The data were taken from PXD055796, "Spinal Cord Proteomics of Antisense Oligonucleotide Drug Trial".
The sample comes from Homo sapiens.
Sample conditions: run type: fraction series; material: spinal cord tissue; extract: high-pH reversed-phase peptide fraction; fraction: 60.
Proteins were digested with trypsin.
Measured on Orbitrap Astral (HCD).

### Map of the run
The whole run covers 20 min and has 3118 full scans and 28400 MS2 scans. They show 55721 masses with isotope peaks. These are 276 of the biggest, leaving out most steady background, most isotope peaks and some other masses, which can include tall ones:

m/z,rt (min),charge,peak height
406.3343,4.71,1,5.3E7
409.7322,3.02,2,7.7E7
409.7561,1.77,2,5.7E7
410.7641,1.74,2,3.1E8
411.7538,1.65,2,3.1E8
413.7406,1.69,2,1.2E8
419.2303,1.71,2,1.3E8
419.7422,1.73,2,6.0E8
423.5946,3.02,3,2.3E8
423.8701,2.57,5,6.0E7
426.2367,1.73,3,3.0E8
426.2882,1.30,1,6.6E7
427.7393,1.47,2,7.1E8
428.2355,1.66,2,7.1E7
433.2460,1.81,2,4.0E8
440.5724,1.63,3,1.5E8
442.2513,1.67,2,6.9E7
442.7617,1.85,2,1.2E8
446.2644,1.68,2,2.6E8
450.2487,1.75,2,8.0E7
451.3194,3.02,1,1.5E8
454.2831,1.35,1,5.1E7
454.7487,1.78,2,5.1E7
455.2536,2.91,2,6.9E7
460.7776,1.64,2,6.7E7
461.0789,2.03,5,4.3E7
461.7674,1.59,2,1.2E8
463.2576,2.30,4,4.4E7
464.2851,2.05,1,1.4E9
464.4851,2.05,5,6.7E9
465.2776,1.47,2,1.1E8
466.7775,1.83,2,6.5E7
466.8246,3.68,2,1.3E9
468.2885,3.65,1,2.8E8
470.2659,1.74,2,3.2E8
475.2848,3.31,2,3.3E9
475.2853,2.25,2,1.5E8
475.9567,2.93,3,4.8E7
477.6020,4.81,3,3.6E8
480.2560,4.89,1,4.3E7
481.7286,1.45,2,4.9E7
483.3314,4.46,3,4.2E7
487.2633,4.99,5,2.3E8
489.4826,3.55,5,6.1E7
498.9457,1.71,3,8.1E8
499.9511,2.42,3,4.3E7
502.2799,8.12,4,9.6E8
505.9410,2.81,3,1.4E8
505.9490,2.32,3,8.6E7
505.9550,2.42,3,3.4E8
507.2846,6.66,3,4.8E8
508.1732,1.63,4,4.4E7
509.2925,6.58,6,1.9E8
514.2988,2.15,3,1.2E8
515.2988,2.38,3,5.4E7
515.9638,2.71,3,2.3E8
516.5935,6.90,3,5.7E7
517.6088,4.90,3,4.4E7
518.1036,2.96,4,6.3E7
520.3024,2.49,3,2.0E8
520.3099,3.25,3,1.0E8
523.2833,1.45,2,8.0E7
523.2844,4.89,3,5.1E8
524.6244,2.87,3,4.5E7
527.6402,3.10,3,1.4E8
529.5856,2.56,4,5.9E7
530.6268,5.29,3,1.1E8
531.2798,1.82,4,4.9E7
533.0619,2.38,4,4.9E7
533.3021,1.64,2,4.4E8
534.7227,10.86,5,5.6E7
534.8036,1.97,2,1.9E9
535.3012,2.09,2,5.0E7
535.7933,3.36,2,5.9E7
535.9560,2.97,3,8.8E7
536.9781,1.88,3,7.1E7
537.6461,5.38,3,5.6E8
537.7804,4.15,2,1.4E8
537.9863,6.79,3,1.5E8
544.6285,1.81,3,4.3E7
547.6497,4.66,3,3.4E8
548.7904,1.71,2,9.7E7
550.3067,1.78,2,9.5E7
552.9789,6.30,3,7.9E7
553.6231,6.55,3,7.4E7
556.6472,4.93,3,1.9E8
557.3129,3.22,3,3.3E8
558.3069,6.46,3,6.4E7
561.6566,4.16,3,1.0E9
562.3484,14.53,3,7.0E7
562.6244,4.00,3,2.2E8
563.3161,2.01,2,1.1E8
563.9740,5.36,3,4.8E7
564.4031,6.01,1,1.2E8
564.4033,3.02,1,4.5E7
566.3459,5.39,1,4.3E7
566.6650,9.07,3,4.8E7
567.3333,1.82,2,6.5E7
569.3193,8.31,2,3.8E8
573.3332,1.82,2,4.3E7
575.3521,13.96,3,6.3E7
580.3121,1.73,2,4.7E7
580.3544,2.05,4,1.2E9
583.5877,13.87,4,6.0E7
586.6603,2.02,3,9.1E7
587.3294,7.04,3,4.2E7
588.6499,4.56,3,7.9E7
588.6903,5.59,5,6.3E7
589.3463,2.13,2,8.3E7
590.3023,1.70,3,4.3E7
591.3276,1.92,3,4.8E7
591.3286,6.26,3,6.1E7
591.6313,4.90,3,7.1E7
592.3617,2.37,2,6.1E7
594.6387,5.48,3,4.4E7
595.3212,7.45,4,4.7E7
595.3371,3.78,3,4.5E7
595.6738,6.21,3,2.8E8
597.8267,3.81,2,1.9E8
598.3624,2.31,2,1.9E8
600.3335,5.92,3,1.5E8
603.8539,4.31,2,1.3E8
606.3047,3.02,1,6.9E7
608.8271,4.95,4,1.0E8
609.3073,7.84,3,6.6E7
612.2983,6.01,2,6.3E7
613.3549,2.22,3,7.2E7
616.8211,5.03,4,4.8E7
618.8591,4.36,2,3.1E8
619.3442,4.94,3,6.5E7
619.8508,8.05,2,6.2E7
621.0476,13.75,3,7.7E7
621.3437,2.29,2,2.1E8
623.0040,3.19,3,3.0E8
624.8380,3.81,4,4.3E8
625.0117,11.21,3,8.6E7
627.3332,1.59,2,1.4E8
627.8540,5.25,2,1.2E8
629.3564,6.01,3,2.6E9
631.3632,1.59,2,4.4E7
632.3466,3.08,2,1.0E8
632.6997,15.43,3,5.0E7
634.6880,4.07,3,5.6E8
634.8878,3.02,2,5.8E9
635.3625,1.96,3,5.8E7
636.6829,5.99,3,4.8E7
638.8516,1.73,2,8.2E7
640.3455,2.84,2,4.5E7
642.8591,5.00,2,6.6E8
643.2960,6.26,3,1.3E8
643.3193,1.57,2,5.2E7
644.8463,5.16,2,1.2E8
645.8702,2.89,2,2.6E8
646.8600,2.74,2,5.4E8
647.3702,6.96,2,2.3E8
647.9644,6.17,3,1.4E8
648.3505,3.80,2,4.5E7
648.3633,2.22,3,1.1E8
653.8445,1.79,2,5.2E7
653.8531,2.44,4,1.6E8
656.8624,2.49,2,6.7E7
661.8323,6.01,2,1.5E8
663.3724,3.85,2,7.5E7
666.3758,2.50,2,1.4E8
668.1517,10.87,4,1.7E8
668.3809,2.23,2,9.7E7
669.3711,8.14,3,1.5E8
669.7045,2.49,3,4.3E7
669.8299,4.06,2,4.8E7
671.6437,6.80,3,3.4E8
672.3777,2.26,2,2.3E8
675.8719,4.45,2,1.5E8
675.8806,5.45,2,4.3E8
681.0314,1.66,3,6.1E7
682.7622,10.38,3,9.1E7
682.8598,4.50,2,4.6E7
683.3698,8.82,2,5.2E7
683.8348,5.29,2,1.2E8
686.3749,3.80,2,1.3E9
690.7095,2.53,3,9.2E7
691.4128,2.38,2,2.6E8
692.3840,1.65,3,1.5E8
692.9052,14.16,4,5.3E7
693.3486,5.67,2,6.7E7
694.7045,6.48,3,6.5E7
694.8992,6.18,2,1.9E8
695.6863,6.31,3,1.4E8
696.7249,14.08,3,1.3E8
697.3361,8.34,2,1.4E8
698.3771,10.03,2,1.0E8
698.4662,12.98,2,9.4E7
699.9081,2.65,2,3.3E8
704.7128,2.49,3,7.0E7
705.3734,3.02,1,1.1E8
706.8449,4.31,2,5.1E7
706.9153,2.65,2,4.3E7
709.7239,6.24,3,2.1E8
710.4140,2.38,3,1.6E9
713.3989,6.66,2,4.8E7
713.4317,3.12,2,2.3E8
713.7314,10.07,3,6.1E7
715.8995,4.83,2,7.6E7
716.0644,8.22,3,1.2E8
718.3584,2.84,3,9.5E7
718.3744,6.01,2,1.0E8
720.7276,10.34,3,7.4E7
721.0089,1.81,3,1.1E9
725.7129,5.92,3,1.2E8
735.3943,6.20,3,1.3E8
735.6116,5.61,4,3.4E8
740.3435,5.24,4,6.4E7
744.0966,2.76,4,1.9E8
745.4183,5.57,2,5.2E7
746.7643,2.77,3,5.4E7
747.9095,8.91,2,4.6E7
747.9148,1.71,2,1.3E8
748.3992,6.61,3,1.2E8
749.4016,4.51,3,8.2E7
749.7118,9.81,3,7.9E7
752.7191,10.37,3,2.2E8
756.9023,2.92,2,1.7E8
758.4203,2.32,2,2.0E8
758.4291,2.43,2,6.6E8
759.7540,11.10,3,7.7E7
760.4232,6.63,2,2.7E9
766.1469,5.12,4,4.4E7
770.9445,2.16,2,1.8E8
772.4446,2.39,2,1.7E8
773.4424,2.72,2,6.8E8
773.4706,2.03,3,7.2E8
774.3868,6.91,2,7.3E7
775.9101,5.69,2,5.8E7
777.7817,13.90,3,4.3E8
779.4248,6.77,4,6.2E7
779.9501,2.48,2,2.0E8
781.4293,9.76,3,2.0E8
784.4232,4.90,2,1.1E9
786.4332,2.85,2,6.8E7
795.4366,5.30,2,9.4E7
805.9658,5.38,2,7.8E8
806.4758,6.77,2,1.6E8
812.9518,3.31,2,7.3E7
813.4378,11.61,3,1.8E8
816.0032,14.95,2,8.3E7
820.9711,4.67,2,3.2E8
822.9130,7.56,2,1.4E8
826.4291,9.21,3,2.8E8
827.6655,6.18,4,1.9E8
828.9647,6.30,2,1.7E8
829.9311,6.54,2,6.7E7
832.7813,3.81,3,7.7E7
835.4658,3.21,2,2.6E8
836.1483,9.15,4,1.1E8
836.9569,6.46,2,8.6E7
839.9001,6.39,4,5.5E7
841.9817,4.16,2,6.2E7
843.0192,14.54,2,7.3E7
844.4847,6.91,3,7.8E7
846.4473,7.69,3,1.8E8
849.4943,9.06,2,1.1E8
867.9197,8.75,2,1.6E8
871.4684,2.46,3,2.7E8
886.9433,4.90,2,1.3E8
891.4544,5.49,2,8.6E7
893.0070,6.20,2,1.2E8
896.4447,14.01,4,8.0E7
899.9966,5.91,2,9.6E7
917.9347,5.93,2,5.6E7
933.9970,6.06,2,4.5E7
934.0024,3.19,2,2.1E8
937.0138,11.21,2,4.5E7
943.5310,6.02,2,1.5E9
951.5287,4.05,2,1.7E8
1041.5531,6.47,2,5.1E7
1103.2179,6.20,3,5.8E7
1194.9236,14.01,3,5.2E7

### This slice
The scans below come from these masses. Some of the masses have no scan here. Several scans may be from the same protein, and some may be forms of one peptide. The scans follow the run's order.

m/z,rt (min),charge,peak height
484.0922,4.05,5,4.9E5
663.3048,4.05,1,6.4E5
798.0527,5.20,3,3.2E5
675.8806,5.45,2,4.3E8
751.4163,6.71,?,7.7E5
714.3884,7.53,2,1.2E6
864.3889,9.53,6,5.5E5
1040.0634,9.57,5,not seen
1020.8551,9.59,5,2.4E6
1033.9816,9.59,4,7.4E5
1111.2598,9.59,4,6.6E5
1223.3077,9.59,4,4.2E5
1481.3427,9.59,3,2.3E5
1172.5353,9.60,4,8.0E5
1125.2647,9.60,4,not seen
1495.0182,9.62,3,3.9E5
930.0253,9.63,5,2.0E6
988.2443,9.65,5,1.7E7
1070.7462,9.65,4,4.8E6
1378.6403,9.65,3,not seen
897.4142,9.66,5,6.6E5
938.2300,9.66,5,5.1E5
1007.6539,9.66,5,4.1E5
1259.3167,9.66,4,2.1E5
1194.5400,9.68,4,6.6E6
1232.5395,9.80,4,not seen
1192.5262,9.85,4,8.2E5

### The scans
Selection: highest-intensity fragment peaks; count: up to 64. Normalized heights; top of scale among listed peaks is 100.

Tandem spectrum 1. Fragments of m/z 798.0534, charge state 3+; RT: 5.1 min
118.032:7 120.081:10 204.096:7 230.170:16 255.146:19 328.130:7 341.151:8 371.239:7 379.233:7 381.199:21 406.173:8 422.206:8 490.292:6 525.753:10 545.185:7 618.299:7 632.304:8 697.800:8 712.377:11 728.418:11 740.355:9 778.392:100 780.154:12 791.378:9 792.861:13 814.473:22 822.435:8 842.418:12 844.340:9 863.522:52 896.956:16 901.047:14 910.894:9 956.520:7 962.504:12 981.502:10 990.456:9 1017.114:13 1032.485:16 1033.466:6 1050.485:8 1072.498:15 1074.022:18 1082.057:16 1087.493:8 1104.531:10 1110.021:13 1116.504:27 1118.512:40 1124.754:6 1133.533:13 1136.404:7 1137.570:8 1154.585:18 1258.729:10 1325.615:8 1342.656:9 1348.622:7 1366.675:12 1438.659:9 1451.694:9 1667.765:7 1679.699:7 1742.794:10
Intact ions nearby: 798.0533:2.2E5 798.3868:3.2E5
Peptide call: (+304.21)-C(+57.02)QEN(+0.98)GRWEAPQISC(+57.02)VPR 35%
From: Brevican core protein (BCAN, Q96GW7), if the peptide is right
Identified fragments:
m/z 255.146: y2-17
m/z 371.239: y3
m/z 525.753: b6^2
m/z 618.299: y5
m/z 778.392: y13^2
m/z 842.418: y7-17
m/z 1032.485: b6-18
m/z 1033.466: b6-17
m/z 1050.485: b6
m/z 1325.615: y11-17
m/z 1342.656: y11

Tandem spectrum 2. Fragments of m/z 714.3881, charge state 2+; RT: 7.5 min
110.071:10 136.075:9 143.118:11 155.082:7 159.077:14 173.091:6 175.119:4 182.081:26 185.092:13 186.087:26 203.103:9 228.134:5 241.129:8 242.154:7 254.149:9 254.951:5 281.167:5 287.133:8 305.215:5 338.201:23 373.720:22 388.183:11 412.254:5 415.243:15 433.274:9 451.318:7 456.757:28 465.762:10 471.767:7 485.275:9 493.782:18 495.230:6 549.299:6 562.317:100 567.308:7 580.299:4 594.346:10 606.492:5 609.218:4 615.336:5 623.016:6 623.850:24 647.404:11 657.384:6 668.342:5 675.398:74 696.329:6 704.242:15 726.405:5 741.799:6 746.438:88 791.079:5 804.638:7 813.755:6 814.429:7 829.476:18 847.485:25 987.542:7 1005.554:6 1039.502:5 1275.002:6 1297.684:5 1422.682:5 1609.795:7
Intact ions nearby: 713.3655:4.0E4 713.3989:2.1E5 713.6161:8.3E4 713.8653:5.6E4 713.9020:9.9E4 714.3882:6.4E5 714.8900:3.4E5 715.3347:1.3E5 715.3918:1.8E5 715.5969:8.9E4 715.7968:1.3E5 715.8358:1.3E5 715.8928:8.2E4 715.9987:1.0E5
Peptide call: (+304.21)-GAEIATTGQLY 99%
From: Brevican core protein (BCAN, Q96GW7)
Identified fragments:
m/z 136.075: immonium Y
m/z 155.082: internal-AT-18
m/z 159.077: internal-TG
m/z 173.091: internal-AT
m/z 182.081: y1
m/z 185.092: internal-TT-18
m/z 186.087: internal-GQ
m/z 203.103: internal-TT
m/z 287.133: internal-TGQ
m/z 305.215: intact tag
m/z 388.183: internal-TTGQ
m/z 433.274: b2
m/z 562.317: b3
m/z 647.404: a4
m/z 657.384: b4-18
m/z 675.398: b4
m/z 746.438: b5
m/z 829.476: b6-18
m/z 847.485: b6
m/z 987.542: b8-18
m/z 1005.554: b8

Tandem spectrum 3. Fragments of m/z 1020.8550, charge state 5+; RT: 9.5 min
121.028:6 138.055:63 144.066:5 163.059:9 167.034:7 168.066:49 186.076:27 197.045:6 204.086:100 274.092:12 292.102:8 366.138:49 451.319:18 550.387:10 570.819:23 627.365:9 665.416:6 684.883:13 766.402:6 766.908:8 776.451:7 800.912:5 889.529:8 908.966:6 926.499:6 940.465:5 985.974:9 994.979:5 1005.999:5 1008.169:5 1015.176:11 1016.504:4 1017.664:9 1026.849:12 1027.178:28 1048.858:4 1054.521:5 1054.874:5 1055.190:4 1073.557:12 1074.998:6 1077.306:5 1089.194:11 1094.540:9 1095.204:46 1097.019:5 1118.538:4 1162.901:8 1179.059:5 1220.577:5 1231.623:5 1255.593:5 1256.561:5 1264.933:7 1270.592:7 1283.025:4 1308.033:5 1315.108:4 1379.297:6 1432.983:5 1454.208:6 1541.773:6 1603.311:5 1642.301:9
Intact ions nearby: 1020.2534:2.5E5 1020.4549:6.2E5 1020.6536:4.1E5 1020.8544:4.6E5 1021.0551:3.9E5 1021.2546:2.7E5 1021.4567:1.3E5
Peptide call: (+304.21)-DGSIVIHNLDYSDNGTFTC(+57.02)DVK(+304.21) carrying about 2020 Da of N-glycan of unsettled composition, taking the precursor as the M+2 isotope peak 90%
From: Myelin protein P0 (MPZ, P25189)
Identified fragments:
m/z 138.055: HexNAc fragment oxonium
m/z 144.066: HexNAc fragment oxonium
m/z 168.066: HexNAc-2H2O oxonium
m/z 186.076: HexNAc-H2O oxonium
m/z 204.086: HexNAc oxonium
m/z 366.138: HexHexNAc oxonium
m/z 451.319: y1
m/z 550.387: y2
m/z 570.819: b8^2
m/z 627.365: b9^2
m/z 665.416: y3
m/z 684.883: b10^2
m/z 766.402: b11^2
m/z 766.908: b11^2 M+1
m/z 776.451: b5
m/z 800.912: b12-18^2
m/z 889.529: b6
m/z 926.499: y5
m/z 994.979: b16-17^2
m/z 1026.849: Y0^3
m/z 1027.178: Y0^3 M+1
m/z 1073.557: y6
m/z 1094.540: Y1^3
m/z 1118.538: b18-18^2
m/z 1231.623: y8
m/z 1256.561: b20-17^2

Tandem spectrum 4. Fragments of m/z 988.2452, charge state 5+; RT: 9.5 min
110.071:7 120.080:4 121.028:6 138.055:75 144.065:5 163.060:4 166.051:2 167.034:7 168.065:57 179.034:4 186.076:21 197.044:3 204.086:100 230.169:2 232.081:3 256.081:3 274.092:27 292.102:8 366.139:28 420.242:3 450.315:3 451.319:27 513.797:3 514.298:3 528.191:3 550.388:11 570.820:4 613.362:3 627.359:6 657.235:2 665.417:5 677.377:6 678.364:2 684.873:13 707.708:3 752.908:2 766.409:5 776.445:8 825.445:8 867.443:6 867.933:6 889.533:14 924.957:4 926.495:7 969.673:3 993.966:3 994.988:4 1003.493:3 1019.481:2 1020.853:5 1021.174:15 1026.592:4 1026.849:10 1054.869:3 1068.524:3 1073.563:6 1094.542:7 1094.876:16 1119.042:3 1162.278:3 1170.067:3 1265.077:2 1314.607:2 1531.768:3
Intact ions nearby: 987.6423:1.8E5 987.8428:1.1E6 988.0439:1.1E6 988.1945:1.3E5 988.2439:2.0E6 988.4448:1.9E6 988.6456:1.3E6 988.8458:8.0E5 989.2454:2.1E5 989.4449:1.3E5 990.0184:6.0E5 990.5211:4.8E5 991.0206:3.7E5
Peptide call: (+304.21)-DGSIVIHNLDYSDNGTFTC(+57.02)DVK(+304.21), glycosylated (about 1858 Da of glycan, composition uncertain), taking the precursor as the M+1 isotope peak 90%
From: Myelin protein P0 (MPZ, P25189)
Identified fragments:
m/z 110.071: immonium H
m/z 120.080: immonium F
m/z 138.055: HexNAc fragment oxonium
m/z 144.065: HexNAc fragment oxonium
m/z 168.065: HexNAc-2H2O oxonium
m/z 186.076: HexNAc-H2O oxonium
m/z 204.086: HexNAc oxonium
m/z 366.139: HexHexNAc oxonium
m/z 420.242: b1
m/z 451.319: y1
m/z 513.797: b7^2
m/z 514.298: b7^2 M+1
m/z 528.191: Hex2HexNAc oxonium
m/z 550.388: y2
m/z 570.820: b8^2
m/z 627.359: b9^2
m/z 665.417: y3
m/z 677.377: b4
m/z 684.873: b10^2
m/z 766.409: b11^2
m/z 776.445: b5
m/z 825.445: y4
m/z 867.443: b13^2
m/z 889.533: b6
m/z 926.495: y5
m/z 994.988: b16-17^2
m/z 1003.493: b16^2
m/z 1026.592: b7
m/z 1026.849: Y0^3
m/z 1068.524: b17-17^2
m/z 1073.563: y6
m/z 1094.542: Y1^3
m/z 1094.876: Y1^3 M+1
m/z 1119.042: b18-17^2
m/z 1265.077: b20^2
m/z 1314.607: b21^2

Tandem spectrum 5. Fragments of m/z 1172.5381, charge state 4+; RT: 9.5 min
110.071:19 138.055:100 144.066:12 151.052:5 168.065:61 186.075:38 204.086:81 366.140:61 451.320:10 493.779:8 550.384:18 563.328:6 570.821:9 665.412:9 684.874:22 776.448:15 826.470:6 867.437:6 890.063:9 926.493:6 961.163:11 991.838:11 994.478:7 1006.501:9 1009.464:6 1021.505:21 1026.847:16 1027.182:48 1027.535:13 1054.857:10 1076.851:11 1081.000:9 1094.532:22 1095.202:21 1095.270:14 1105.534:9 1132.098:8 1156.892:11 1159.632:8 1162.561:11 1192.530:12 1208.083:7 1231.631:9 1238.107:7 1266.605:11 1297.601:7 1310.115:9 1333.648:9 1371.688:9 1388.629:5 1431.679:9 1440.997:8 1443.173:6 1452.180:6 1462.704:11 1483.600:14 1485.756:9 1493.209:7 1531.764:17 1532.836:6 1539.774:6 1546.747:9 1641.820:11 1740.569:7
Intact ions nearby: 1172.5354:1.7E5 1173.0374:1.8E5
Peptide call: unassigned

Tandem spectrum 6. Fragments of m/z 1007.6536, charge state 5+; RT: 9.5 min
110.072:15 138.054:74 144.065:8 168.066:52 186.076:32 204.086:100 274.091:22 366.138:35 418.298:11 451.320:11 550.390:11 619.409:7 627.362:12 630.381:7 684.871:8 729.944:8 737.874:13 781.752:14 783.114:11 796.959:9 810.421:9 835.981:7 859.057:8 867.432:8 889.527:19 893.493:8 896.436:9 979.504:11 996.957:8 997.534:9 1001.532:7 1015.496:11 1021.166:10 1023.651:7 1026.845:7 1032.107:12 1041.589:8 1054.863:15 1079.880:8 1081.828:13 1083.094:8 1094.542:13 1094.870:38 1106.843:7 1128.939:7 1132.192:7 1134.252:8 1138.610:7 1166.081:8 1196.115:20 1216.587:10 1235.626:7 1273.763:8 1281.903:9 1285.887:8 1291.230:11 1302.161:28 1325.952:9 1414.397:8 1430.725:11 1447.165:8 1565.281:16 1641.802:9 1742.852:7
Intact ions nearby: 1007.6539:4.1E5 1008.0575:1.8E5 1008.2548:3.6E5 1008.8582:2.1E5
Peptide call: (+304.21)-DGSIVIHNLDYSDNGTFTC(+57.02)DVK(+304.21) carrying about 1956 Da of N-glycan of unsettled composition 90%
From: Myelin protein P0 (MPZ, P25189)
Identified fragments:
m/z 110.072: immonium H
m/z 138.054: HexNAc fragment oxonium
m/z 144.065: HexNAc fragment oxonium
m/z 168.066: HexNAc-2H2O oxonium
m/z 186.076: HexNAc-H2O oxonium
m/z 204.086: HexNAc oxonium
m/z 366.138: HexHexNAc oxonium
m/z 451.320: y1
m/z 550.390: y2
m/z 627.362: b9^2
m/z 684.871: b10^2
m/z 867.432: b13^2
m/z 889.527: b6
m/z 1026.845: Y0^3
m/z 1094.542: Y1^3
m/z 1094.870: Y1^3 M+1
m/z 1742.852: Y2^2

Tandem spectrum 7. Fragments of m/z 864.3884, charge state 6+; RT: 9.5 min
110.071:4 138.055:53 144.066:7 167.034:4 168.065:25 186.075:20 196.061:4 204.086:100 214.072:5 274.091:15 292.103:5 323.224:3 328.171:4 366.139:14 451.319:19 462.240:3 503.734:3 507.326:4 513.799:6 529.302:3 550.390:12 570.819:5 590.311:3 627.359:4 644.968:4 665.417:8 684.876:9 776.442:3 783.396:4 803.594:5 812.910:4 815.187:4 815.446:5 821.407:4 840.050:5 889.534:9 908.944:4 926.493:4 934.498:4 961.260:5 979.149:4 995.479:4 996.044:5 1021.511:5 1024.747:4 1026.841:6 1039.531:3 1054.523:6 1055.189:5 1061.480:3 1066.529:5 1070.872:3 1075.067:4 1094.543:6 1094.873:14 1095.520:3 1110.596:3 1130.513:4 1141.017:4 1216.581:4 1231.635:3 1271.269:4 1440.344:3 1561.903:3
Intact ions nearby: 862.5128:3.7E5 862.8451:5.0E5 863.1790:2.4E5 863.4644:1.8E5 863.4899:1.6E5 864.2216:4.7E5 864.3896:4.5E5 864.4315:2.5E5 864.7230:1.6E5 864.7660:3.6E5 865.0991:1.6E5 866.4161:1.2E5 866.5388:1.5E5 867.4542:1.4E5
Peptide call: (+304.21)-DGSIVIHNLDYSDNGTFTC(+57.02)DVK(+304.21) plus an N-glycan near 2102 Da; its composition is open, taking the precursor as the M+1 isotope peak 90%
From: Myelin protein P0 (MPZ, P25189)
Identified fragments:
m/z 110.071: immonium H
m/z 138.055: HexNAc fragment oxonium
m/z 144.066: HexNAc fragment oxonium
m/z 168.065: HexNAc-2H2O oxonium
m/z 186.075: HexNAc-H2O oxonium
m/z 204.086: HexNAc oxonium
m/z 366.139: HexHexNAc oxonium
m/z 451.319: y1
m/z 513.799: b7^2
m/z 550.390: y2
m/z 570.819: b8^2
m/z 627.359: b9^2
m/z 665.417: y3
m/z 684.876: b10^2
m/z 776.442: b5
m/z 889.534: b6
m/z 926.493: y5
m/z 1026.841: Y0^3
m/z 1094.543: Y1^3
m/z 1094.873: Y1^3 M+1
m/z 1095.520: y16^2
m/z 1231.635: y8

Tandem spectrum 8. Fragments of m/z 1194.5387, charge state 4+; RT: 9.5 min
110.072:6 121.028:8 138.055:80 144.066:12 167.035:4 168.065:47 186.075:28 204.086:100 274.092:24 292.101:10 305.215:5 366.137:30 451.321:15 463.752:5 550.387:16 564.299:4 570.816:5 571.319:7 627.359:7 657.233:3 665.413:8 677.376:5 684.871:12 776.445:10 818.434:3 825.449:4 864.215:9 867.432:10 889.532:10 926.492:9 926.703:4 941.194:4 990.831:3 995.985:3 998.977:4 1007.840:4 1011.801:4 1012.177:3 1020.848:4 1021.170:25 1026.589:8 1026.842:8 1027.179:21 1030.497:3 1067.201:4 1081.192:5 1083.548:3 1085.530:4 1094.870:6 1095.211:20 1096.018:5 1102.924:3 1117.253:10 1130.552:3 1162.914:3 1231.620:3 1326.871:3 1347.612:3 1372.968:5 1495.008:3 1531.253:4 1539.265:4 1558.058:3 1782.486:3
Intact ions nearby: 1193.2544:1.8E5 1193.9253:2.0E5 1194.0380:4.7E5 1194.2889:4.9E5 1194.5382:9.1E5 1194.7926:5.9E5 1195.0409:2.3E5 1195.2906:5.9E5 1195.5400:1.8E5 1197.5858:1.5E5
Peptide call: unidentified

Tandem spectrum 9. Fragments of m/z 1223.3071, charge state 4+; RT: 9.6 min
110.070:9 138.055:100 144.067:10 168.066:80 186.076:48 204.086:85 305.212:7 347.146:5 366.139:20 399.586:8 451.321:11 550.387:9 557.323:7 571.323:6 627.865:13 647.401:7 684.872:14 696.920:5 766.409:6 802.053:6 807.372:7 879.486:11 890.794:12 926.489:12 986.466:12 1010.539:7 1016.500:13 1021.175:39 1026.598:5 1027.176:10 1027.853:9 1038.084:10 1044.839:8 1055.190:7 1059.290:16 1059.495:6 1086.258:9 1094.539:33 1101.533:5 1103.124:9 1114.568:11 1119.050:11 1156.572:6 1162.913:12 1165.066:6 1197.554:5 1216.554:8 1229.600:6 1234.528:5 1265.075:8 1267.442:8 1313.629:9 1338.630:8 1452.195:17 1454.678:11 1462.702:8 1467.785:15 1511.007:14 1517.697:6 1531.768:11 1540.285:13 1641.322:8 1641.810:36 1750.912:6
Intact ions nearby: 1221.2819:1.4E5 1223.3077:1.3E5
Peptide call: no reliable match

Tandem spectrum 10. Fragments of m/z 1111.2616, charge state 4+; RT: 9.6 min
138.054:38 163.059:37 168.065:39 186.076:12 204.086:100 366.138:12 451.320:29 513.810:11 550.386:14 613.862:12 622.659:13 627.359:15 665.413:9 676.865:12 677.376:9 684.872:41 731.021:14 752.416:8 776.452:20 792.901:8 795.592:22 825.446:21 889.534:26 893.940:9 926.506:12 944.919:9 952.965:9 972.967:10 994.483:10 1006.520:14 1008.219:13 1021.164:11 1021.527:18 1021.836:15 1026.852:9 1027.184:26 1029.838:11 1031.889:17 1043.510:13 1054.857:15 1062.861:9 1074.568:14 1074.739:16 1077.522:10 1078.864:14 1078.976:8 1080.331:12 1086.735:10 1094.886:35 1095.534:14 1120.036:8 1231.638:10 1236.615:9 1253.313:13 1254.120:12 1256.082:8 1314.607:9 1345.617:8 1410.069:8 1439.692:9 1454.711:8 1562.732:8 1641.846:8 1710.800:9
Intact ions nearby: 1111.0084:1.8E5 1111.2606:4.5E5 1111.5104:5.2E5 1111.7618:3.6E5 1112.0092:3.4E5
Peptide call: unknown

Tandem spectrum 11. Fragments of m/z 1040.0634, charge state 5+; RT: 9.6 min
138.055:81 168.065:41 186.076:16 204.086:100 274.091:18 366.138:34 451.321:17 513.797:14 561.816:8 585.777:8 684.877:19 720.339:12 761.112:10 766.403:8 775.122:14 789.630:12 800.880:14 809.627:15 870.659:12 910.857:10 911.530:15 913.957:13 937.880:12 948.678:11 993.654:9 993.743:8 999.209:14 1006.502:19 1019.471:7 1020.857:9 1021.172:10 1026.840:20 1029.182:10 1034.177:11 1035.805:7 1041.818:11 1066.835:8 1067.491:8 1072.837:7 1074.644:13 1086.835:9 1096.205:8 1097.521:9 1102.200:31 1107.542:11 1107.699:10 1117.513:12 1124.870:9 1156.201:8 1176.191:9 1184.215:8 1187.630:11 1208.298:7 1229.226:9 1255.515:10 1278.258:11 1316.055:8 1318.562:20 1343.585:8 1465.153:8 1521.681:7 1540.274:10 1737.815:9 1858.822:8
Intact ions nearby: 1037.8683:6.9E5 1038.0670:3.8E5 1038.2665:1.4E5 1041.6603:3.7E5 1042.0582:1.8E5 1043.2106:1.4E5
Peptide call: no peptide assigned

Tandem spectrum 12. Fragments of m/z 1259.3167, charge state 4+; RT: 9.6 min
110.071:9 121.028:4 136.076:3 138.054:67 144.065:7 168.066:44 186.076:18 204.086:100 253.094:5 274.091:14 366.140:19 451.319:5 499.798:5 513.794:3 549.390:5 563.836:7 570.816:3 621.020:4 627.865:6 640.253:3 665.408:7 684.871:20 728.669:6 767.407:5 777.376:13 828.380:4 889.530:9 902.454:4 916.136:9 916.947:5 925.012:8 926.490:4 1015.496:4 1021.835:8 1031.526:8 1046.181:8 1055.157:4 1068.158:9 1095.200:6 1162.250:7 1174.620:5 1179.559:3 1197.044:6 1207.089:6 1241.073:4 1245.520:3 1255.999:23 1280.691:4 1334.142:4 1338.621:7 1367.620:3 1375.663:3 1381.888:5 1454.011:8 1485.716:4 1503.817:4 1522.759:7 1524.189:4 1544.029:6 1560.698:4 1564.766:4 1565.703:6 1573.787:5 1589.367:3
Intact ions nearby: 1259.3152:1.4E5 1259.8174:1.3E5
Peptide call: no confident match

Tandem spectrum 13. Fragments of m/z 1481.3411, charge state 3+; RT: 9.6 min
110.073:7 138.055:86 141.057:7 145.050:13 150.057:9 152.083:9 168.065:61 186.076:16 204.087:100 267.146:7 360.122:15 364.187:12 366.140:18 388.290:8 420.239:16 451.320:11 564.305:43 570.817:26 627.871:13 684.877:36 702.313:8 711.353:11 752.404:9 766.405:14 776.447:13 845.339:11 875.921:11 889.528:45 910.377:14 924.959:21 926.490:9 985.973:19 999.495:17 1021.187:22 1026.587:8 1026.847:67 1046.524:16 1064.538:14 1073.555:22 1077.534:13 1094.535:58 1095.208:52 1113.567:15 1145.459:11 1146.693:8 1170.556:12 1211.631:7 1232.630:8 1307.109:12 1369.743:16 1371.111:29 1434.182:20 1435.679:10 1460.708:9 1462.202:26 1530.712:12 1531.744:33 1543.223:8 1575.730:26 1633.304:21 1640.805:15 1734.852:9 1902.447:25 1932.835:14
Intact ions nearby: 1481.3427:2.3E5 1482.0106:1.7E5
Peptide call: (+304.21)-DGSIVIHNLDYSDNGTFTC(+57.02)DVK(+304.21) plus an N-glycan near 1362 Da; its composition is open, taking the precursor as the M+1 isotope peak 90%
From: Myelin protein P0 (MPZ, P25189)
Identified fragments:
m/z 110.073: immonium H
m/z 138.055: HexNAc fragment oxonium
m/z 168.065: HexNAc-2H2O oxonium
m/z 186.076: HexNAc-H2O oxonium
m/z 204.087: HexNAc oxonium
m/z 366.140: HexHexNAc oxonium
m/z 420.239: b1
m/z 451.320: y1
m/z 564.305: b3
m/z 570.817: b8^2
m/z 684.877: b10^2
m/z 766.405: b11^2
m/z 776.447: b5
m/z 889.528: b6
m/z 926.490: y5
m/z 1026.587: b7
m/z 1026.847: Y0^3
m/z 1073.555: y6
m/z 1094.535: Y1^3
m/z 1460.708: y10
m/z 1530.712: y11-17

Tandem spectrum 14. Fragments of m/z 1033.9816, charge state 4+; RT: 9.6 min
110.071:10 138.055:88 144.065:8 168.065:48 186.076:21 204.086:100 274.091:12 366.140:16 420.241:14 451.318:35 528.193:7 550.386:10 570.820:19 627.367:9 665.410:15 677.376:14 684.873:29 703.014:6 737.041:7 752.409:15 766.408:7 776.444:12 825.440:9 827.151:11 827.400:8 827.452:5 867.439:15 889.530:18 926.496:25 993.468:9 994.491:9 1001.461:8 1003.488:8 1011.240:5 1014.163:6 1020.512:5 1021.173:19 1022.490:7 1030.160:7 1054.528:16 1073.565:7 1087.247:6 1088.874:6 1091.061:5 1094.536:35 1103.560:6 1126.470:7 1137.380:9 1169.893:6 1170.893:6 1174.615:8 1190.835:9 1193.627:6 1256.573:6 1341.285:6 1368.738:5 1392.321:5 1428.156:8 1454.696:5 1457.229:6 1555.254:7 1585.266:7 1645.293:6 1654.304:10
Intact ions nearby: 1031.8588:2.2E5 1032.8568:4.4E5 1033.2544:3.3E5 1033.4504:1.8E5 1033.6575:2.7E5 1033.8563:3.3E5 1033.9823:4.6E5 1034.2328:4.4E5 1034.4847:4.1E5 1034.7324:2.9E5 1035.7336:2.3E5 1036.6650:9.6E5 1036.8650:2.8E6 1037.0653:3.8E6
Peptide call: (+304.21)-DGSIVIHNLDYSDNGTFTC(+57.02)DVK(+304.21) carrying about 1054 Da of N-glycan of unsettled composition 90%
From: Myelin protein P0 (MPZ, P25189)
Identified fragments:
m/z 110.071: immonium H
m/z 138.055: HexNAc fragment oxonium
m/z 144.065: HexNAc fragment oxonium
m/z 168.065: HexNAc-2H2O oxonium
m/z 186.076: HexNAc-H2O oxonium
m/z 204.086: HexNAc oxonium
m/z 366.140: HexHexNAc oxonium
m/z 420.241: b1
m/z 451.318: y1
m/z 528.193: Hex2HexNAc oxonium
m/z 550.386: y2
m/z 570.820: b8^2
m/z 627.367: b9^2
m/z 665.410: y3
m/z 677.376: b4
m/z 684.873: b10^2
m/z 766.408: b11^2
m/z 776.444: b5
m/z 825.440: y4
m/z 867.439: b13^2
m/z 889.530: b6
m/z 926.496: y5
m/z 993.468: Y5^4
m/z 994.491: b16-18^2
m/z 1003.488: b16^2
m/z 1073.565: y6
m/z 1094.536: Y1^3
m/z 1174.615: y7
m/z 1256.573: b20-17^2
m/z 1368.738: b10

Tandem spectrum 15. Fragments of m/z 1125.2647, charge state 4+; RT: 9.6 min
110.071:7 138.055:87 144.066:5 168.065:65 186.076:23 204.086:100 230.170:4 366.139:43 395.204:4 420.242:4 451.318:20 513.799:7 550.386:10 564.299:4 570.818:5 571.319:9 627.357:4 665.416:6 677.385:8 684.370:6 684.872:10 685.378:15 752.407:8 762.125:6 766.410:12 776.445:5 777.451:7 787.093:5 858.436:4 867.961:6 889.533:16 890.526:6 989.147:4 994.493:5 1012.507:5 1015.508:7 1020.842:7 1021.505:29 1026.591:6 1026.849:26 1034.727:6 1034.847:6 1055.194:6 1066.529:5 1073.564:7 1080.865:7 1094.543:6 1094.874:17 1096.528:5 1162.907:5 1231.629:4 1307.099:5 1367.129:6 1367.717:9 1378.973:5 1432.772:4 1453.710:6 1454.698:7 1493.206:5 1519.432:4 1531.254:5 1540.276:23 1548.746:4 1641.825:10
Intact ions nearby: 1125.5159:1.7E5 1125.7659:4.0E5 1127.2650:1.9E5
Peptide call: (+304.21)-DGSIVIHNLDYSDN(+1419.50)GTFTC(+57.02)DVK(+304.21) 90%
From: Myelin protein P0 (MPZ, P25189)
Identified fragments:
m/z 110.071: immonium H
m/z 138.055: HexNAc fragment oxonium
m/z 144.066: HexNAc fragment oxonium
m/z 168.065: HexNAc-2H2O oxonium
m/z 186.076: HexNAc-H2O oxonium
m/z 204.086: HexNAc oxonium
m/z 366.139: HexHexNAc oxonium
m/z 420.242: b1
m/z 451.318: y1
m/z 513.799: b7^2
m/z 550.386: y2
m/z 564.299: b3
m/z 570.818: b8^2
m/z 627.357: b9^2
m/z 665.416: y3
m/z 677.385: b4
m/z 684.872: b10^2
m/z 685.378: b10^2 M+1
m/z 766.410: b11^2
m/z 776.445: b5
m/z 858.436: b13-18^2
m/z 889.533: b6
m/z 994.493: b16-18^2
m/z 1026.591: b7
m/z 1026.849: Y0^3
m/z 1073.564: y6
m/z 1094.543: Y1^3
m/z 1094.874: Y1^3 M+1
m/z 1231.629: y8

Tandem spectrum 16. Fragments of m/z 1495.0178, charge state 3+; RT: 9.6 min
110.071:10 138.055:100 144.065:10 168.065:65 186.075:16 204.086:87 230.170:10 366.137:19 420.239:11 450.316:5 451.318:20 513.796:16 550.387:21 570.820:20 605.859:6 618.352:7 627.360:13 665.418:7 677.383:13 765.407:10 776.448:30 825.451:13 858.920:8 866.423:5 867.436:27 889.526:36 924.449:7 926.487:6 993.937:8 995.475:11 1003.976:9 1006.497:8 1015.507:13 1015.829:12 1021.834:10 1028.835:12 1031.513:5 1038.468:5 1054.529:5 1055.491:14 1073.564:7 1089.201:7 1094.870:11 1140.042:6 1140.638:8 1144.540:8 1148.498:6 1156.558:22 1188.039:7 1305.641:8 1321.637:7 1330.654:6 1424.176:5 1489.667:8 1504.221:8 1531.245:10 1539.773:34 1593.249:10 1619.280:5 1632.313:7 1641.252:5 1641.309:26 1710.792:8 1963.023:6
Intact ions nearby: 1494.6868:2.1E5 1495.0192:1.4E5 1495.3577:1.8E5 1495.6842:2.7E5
Peptide call: (+304.21)-DGSIVIHNLDYSDNGTFTC(+57.02)DVK(+304.21) carrying about 1404 Da of N-glycan of unsettled composition, taking the precursor as the M+1 isotope peak 90%
From: Myelin protein P0 (MPZ, P25189)
Identified fragments:
m/z 110.071: immonium H
m/z 138.055: HexNAc fragment oxonium
m/z 144.065: HexNAc fragment oxonium
m/z 168.065: HexNAc-2H2O oxonium
m/z 186.075: HexNAc-H2O oxonium
m/z 204.086: HexNAc oxonium
m/z 366.137: HexHexNAc oxonium
m/z 420.239: b1
m/z 451.318: y1
m/z 513.796: b7^2
m/z 550.387: y2
m/z 570.820: b8^2
m/z 618.352: b9-18^2
m/z 627.360: b9^2
m/z 665.418: y3
m/z 677.383: b4
m/z 776.448: b5
m/z 825.451: y4
m/z 858.920: b13-17^2
m/z 867.436: b13^2
m/z 889.526: b6
m/z 924.449: b14^2
m/z 926.487: y5
m/z 1073.564: y6
m/z 1140.638: b8
m/z 1321.637: y21-17^2
m/z 1539.773: Y0^2
m/z 1641.309: Y1^2
m/z 1710.792: y12

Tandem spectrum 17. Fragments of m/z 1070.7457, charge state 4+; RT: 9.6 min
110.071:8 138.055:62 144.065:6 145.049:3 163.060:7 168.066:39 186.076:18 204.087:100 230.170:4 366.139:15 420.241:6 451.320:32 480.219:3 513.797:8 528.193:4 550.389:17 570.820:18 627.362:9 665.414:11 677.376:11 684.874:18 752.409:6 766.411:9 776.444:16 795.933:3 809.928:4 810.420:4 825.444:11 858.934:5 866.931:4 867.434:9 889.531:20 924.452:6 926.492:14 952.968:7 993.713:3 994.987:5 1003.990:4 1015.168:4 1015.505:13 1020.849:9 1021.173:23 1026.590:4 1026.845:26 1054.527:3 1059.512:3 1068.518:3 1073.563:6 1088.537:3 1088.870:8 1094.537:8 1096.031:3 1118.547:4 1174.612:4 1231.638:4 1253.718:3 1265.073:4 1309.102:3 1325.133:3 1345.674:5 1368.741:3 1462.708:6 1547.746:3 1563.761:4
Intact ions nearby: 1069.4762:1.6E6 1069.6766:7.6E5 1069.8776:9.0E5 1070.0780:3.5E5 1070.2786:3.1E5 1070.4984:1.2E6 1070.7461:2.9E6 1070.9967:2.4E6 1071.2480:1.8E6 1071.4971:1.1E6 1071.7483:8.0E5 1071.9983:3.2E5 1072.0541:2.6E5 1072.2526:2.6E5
Peptide call: (+304.21)-DGSIVIHNLDYSDNGTFTC(+57.02)DVK(+304.21) plus an N-glycan near 1200 Da; its composition is open, taking the precursor as the M+1 isotope peak 90%
From: Myelin protein P0 (MPZ, P25189)
Identified fragments:
m/z 110.071: immonium H
m/z 138.055: HexNAc fragment oxonium
m/z 144.065: HexNAc fragment oxonium
m/z 168.066: HexNAc-2H2O oxonium
m/z 186.076: HexNAc-H2O oxonium
m/z 204.087: HexNAc oxonium
m/z 366.139: HexHexNAc oxonium
m/z 420.241: b1
m/z 451.320: y1
m/z 480.219: internal-HNLD
m/z 513.797: b7^2
m/z 528.193: Hex2HexNAc oxonium
m/z 550.389: y2
m/z 570.820: b8^2
m/z 627.362: b9^2
m/z 665.414: y3
m/z 677.376: b4
m/z 684.874: b10^2
m/z 766.411: b11^2
m/z 776.444: b5
m/z 809.928: b12^2
m/z 825.444: y4
m/z 867.434: b13^2
m/z 889.531: b6
m/z 924.452: b14^2
m/z 926.492: y5
m/z 952.968: b15^2
m/z 994.987: b16-17^2
m/z 1026.590: b7
m/z 1026.845: Y0^3
m/z 1068.518: b17-17^2
m/z 1073.563: y6
m/z 1094.537: Y1^3
m/z 1118.547: b18-18^2
m/z 1174.612: y7
m/z 1231.638: y8
m/z 1253.718: b9
m/z 1265.073: b20^2
m/z 1345.674: y9
m/z 1368.741: b10
m/z 1547.746: y11

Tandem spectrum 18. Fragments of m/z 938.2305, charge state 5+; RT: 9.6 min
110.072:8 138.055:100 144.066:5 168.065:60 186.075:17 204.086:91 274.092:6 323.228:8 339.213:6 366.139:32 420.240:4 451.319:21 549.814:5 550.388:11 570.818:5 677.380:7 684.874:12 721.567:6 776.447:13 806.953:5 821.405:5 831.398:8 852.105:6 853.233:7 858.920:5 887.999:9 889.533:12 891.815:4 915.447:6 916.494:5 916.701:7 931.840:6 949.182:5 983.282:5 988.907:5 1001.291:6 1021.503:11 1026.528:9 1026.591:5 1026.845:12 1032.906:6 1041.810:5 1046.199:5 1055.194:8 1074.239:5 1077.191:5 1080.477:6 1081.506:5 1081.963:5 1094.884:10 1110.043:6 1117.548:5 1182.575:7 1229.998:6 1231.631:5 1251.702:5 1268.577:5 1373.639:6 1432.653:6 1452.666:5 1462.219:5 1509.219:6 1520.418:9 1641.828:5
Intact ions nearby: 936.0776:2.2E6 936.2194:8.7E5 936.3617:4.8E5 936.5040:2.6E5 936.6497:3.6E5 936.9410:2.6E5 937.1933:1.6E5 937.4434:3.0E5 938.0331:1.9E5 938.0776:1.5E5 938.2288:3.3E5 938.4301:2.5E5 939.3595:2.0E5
Peptide call: unknown

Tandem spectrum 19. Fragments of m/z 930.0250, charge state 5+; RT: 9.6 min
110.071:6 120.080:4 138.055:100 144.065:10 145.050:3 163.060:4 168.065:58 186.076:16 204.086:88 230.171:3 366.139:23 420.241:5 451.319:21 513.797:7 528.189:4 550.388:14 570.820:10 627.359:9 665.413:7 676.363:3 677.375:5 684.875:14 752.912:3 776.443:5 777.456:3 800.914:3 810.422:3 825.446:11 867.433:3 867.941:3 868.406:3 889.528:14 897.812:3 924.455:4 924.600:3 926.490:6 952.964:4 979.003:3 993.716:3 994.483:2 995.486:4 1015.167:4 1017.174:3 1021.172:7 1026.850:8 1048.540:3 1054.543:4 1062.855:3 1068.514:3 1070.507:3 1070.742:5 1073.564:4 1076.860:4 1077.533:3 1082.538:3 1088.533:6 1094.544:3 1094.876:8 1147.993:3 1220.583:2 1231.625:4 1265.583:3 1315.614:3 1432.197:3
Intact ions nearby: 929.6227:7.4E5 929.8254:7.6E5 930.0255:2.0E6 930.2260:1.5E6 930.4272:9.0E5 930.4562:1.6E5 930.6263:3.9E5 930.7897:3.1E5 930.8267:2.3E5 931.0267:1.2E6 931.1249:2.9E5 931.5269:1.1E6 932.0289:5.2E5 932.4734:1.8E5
Peptide call: (+304.21)-DGSIVIHNLDYSDNGTFTC(+57.02)DVK(+304.21) with an N-glycan of about 1566 Da, composition not settled, taking the precursor as the M+2 isotope peak 90%
From: Myelin protein P0 (MPZ, P25189)
Identified fragments:
m/z 110.071: immonium H
m/z 120.080: immonium F
m/z 138.055: HexNAc fragment oxonium
m/z 144.065: HexNAc fragment oxonium
m/z 168.065: HexNAc-2H2O oxonium
m/z 186.076: HexNAc-H2O oxonium
m/z 204.086: HexNAc oxonium
m/z 366.139: HexHexNAc oxonium
m/z 420.241: b1
m/z 451.319: y1
m/z 513.797: b7^2
m/z 528.189: Hex2HexNAc oxonium
m/z 550.388: y2
m/z 570.820: b8^2
m/z 627.359: b9^2
m/z 665.413: y3
m/z 676.363: b10-17^2
m/z 677.375: b4
m/z 684.875: b10^2
m/z 776.443: b5
m/z 800.914: b12-18^2
m/z 825.446: y4
m/z 867.433: b13^2
m/z 867.941: b13^2 M+1
m/z 889.528: b6
m/z 924.455: b14^2
m/z 926.490: y5
m/z 952.964: b15^2
m/z 994.483: b16-18^2
m/z 1026.850: Y0^3
m/z 1068.514: b17-17^2
m/z 1073.564: y6
m/z 1094.544: Y1^3
m/z 1094.876: Y1^3 M+1
m/z 1231.625: y8

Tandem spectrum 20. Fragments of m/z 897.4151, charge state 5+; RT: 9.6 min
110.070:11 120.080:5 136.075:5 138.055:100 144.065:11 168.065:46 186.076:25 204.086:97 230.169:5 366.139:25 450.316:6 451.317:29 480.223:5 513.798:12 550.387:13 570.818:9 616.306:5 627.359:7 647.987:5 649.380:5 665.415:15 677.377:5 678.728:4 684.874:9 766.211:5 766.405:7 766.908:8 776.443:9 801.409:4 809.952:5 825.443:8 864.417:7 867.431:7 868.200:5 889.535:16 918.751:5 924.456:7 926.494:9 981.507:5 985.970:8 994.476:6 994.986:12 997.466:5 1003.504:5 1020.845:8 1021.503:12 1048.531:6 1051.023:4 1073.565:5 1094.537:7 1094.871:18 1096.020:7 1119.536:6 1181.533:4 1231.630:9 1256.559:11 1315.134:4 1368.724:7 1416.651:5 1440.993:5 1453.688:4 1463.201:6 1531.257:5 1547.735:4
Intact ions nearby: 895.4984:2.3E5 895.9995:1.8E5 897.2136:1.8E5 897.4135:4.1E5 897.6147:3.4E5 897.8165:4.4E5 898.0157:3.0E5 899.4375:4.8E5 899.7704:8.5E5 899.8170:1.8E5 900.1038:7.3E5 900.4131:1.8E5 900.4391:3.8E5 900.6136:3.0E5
Peptide call: no confident match

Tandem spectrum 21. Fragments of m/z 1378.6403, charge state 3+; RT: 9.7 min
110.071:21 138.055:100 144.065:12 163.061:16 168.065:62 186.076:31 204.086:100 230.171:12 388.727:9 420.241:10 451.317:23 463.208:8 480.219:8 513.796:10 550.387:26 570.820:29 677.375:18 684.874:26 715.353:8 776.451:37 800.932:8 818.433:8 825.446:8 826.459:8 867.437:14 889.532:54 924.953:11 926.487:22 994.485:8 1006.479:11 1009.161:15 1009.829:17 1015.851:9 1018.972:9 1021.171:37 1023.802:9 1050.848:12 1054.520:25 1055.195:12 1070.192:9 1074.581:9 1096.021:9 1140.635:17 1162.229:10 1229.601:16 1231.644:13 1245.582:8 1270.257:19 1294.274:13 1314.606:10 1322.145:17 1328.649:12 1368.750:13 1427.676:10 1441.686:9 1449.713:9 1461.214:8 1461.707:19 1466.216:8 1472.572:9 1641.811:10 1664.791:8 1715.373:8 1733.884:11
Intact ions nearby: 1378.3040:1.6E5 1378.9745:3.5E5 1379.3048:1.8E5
Peptide call: (+304.21)-DGSIVIHNLDYSDNGTFTC(+57.02)DVK(+304.21) with an N-glycan of about 1054 Da, composition not settled, taking the precursor as the M+1 isotope peak 90%
From: Myelin protein P0 (MPZ, P25189)
Identified fragments:
m/z 110.071: immonium H
m/z 138.055: HexNAc fragment oxonium
m/z 144.065: HexNAc fragment oxonium
m/z 168.065: HexNAc-2H2O oxonium
m/z 186.076: HexNAc-H2O oxonium
m/z 204.086: HexNAc oxonium
m/z 420.241: b1
m/z 451.317: y1
m/z 480.219: internal-HNLD
m/z 513.796: b7^2
m/z 550.387: y2
m/z 570.820: b8^2
m/z 677.375: b4
m/z 684.874: b10^2
m/z 776.451: b5
m/z 800.932: b12-18^2
m/z 825.446: y4
m/z 867.437: b13^2
m/z 889.532: b6
m/z 926.487: y5
m/z 994.485: b16-18^2
m/z 1140.635: b8
m/z 1162.229: Y2^3
m/z 1231.644: y8
m/z 1270.257: Y4^3
m/z 1314.606: b21^2
m/z 1328.649: y9-17
m/z 1368.750: b10
m/z 1733.884: b13

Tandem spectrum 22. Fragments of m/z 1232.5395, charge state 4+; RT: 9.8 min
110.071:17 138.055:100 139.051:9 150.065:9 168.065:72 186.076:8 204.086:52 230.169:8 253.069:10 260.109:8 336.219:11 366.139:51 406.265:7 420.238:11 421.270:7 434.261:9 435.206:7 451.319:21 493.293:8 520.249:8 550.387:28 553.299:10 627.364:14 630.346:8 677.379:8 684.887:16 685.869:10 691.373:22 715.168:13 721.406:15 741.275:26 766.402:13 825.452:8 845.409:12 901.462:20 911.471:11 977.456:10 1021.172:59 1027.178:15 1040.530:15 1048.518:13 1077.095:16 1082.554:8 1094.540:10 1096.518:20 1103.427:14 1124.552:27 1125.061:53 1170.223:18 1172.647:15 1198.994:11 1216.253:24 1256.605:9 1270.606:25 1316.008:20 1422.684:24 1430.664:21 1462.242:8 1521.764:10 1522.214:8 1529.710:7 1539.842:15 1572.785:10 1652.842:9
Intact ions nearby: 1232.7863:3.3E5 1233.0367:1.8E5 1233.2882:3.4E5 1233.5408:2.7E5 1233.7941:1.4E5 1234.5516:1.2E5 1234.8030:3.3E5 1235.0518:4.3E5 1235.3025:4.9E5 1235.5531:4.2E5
Peptide call: (+304.21)-DGSIVIHNLDYSDNGTFTC(+57.02)DVK(+304.21) with an N-glycan of about 1849 Da, composition not settled 90%
From: Myelin protein P0 (MPZ, P25189)
Identified fragments:
m/z 110.071: immonium H
m/z 138.055: HexNAc fragment oxonium
m/z 168.065: HexNAc-2H2O oxonium
m/z 186.076: HexNAc-H2O oxonium
m/z 204.086: HexNAc oxonium
m/z 366.139: HexHexNAc oxonium
m/z 420.238: b1
m/z 451.319: y1
m/z 550.387: y2
m/z 627.364: b9^2
m/z 677.379: b4
m/z 684.887: b10^2
m/z 766.402: b11^2
m/z 825.452: y4
m/z 1094.540: Y1^3
m/z 1216.253: Y3^3
m/z 1529.710: y11-18

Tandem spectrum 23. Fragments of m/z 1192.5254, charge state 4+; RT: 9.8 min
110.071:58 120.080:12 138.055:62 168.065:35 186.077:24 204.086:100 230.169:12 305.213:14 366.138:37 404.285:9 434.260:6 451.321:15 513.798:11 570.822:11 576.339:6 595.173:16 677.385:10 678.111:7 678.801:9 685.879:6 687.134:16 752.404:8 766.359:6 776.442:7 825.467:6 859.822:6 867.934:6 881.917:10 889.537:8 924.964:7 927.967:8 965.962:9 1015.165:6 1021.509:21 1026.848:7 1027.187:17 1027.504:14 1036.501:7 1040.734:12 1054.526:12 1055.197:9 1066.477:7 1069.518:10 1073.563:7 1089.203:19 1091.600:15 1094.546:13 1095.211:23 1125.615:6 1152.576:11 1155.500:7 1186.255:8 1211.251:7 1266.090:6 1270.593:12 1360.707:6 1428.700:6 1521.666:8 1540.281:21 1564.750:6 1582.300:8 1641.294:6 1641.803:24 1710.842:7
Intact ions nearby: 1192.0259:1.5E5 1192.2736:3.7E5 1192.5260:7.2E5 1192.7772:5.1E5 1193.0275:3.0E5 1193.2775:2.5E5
Peptide call: (+304.21)-DGSIVIHNLDYSDNGTFTC(+57.02)DVK(+304.21) carrying about 1687 Da of N-glycan of unsettled composition, taking the precursor as the M+2 isotope peak 90%
From: Myelin protein P0 (MPZ, P25189)
Identified fragments:
m/z 110.071: immonium H
m/z 120.080: immonium F
m/z 138.055: HexNAc fragment oxonium
m/z 168.065: HexNAc-2H2O oxonium
m/z 186.077: HexNAc-H2O oxonium
m/z 204.086: HexNAc oxonium
m/z 305.213: intact tag
m/z 366.138: HexHexNAc oxonium
m/z 451.321: y1
m/z 513.798: b7^2
m/z 570.822: b8^2
m/z 677.385: b4
m/z 776.442: b5
m/z 889.537: b6
m/z 1026.848: Y0^3
m/z 1027.187: Y0^3 M+1
m/z 1073.563: y6
m/z 1094.546: Y1^3
m/z 1641.294: Y1^2

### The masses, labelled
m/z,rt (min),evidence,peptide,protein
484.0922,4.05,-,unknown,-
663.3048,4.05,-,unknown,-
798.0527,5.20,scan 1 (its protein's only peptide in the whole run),(+304.21)-C(+57.02)QEN(+0.98)GRWEAPQISC(+57.02)VPR (only a guess),"BCAN, if the peptide is right (rests on one peptide)"
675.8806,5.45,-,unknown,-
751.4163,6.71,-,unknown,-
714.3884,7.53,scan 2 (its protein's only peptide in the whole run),(+304.21)-GAEIATTGQLY,BCAN (rests on one peptide)
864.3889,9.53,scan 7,"(+304.21)-DGSIVIHNLDYSDNGTFTC(+57.02)DVK(+304.21) plus an N-glycan near 2102 Da; its composition is open, taking the precursor as the M+1 isotope peak",MPZ
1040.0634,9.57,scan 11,unknown,-
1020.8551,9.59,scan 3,"(+304.21)-DGSIVIHNLDYSDNGTFTC(+57.02)DVK(+304.21) carrying about 2020 Da of N-glycan of unsettled composition, taking the precursor as the M+2 isotope peak",MPZ
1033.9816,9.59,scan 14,"(+304.21)-DGSIVIHNLDYSDNGTFTC(+57.02)DVK(+304.21) with an N-glycan of about 1054 Da, composition not settled",MPZ
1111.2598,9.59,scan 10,unknown,-
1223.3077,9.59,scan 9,unknown,-
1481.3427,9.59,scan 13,"(+304.21)-DGSIVIHNLDYSDNGTFTC(+57.02)DVK(+304.21) plus an N-glycan near 1362 Da; its composition is open, taking the precursor as the M+1 isotope peak",MPZ
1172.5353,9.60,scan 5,unknown,-
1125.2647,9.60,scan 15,(+304.21)-DGSIVIHNLDYSDN(+1419.50)GTFTC(+57.02)DVK(+304.21),MPZ
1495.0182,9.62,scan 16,"(+304.21)-DGSIVIHNLDYSDNGTFTC(+57.02)DVK(+304.21), glycosylated (about 1404 Da of glycan, composition uncertain), taking the precursor as the M+1 isotope peak",MPZ
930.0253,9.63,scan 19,"(+304.21)-DGSIVIHNLDYSDNGTFTC(+57.02)DVK(+304.21) with an N-glycan of about 1566 Da, composition not settled, taking the precursor as the M+2 isotope peak",MPZ
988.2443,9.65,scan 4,"(+304.21)-DGSIVIHNLDYSDNGTFTC(+57.02)DVK(+304.21) carrying about 1858 Da of N-glycan of unsettled composition, taking the precursor as the M+1 isotope peak",MPZ
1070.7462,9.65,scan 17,"(+304.21)-DGSIVIHNLDYSDNGTFTC(+57.02)DVK(+304.21) carrying about 1200 Da of N-glycan of unsettled composition, taking the precursor as the M+1 isotope peak",MPZ
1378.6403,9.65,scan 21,"(+304.21)-DGSIVIHNLDYSDNGTFTC(+57.02)DVK(+304.21), glycosylated (about 1054 Da of glycan, composition uncertain), taking the precursor as the M+1 isotope peak",MPZ
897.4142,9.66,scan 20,unknown,-
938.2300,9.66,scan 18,unknown,-
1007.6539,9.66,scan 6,(+304.21)-DGSIVIHNLDYSDNGTFTC(+57.02)DVK(+304.21) carrying about 1956 Da of N-glycan of unsettled composition,MPZ
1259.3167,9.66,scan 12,unknown,-
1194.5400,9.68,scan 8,unknown,-
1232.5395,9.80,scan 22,(+304.21)-DGSIVIHNLDYSDNGTFTC(+57.02)DVK(+304.21) plus an N-glycan near 1849 Da; its composition is open,MPZ
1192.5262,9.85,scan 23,"(+304.21)-DGSIVIHNLDYSDNGTFTC(+57.02)DVK(+304.21) with an N-glycan of about 1687 Da, composition not settled, taking the precursor as the M+2 isotope peak",MPZ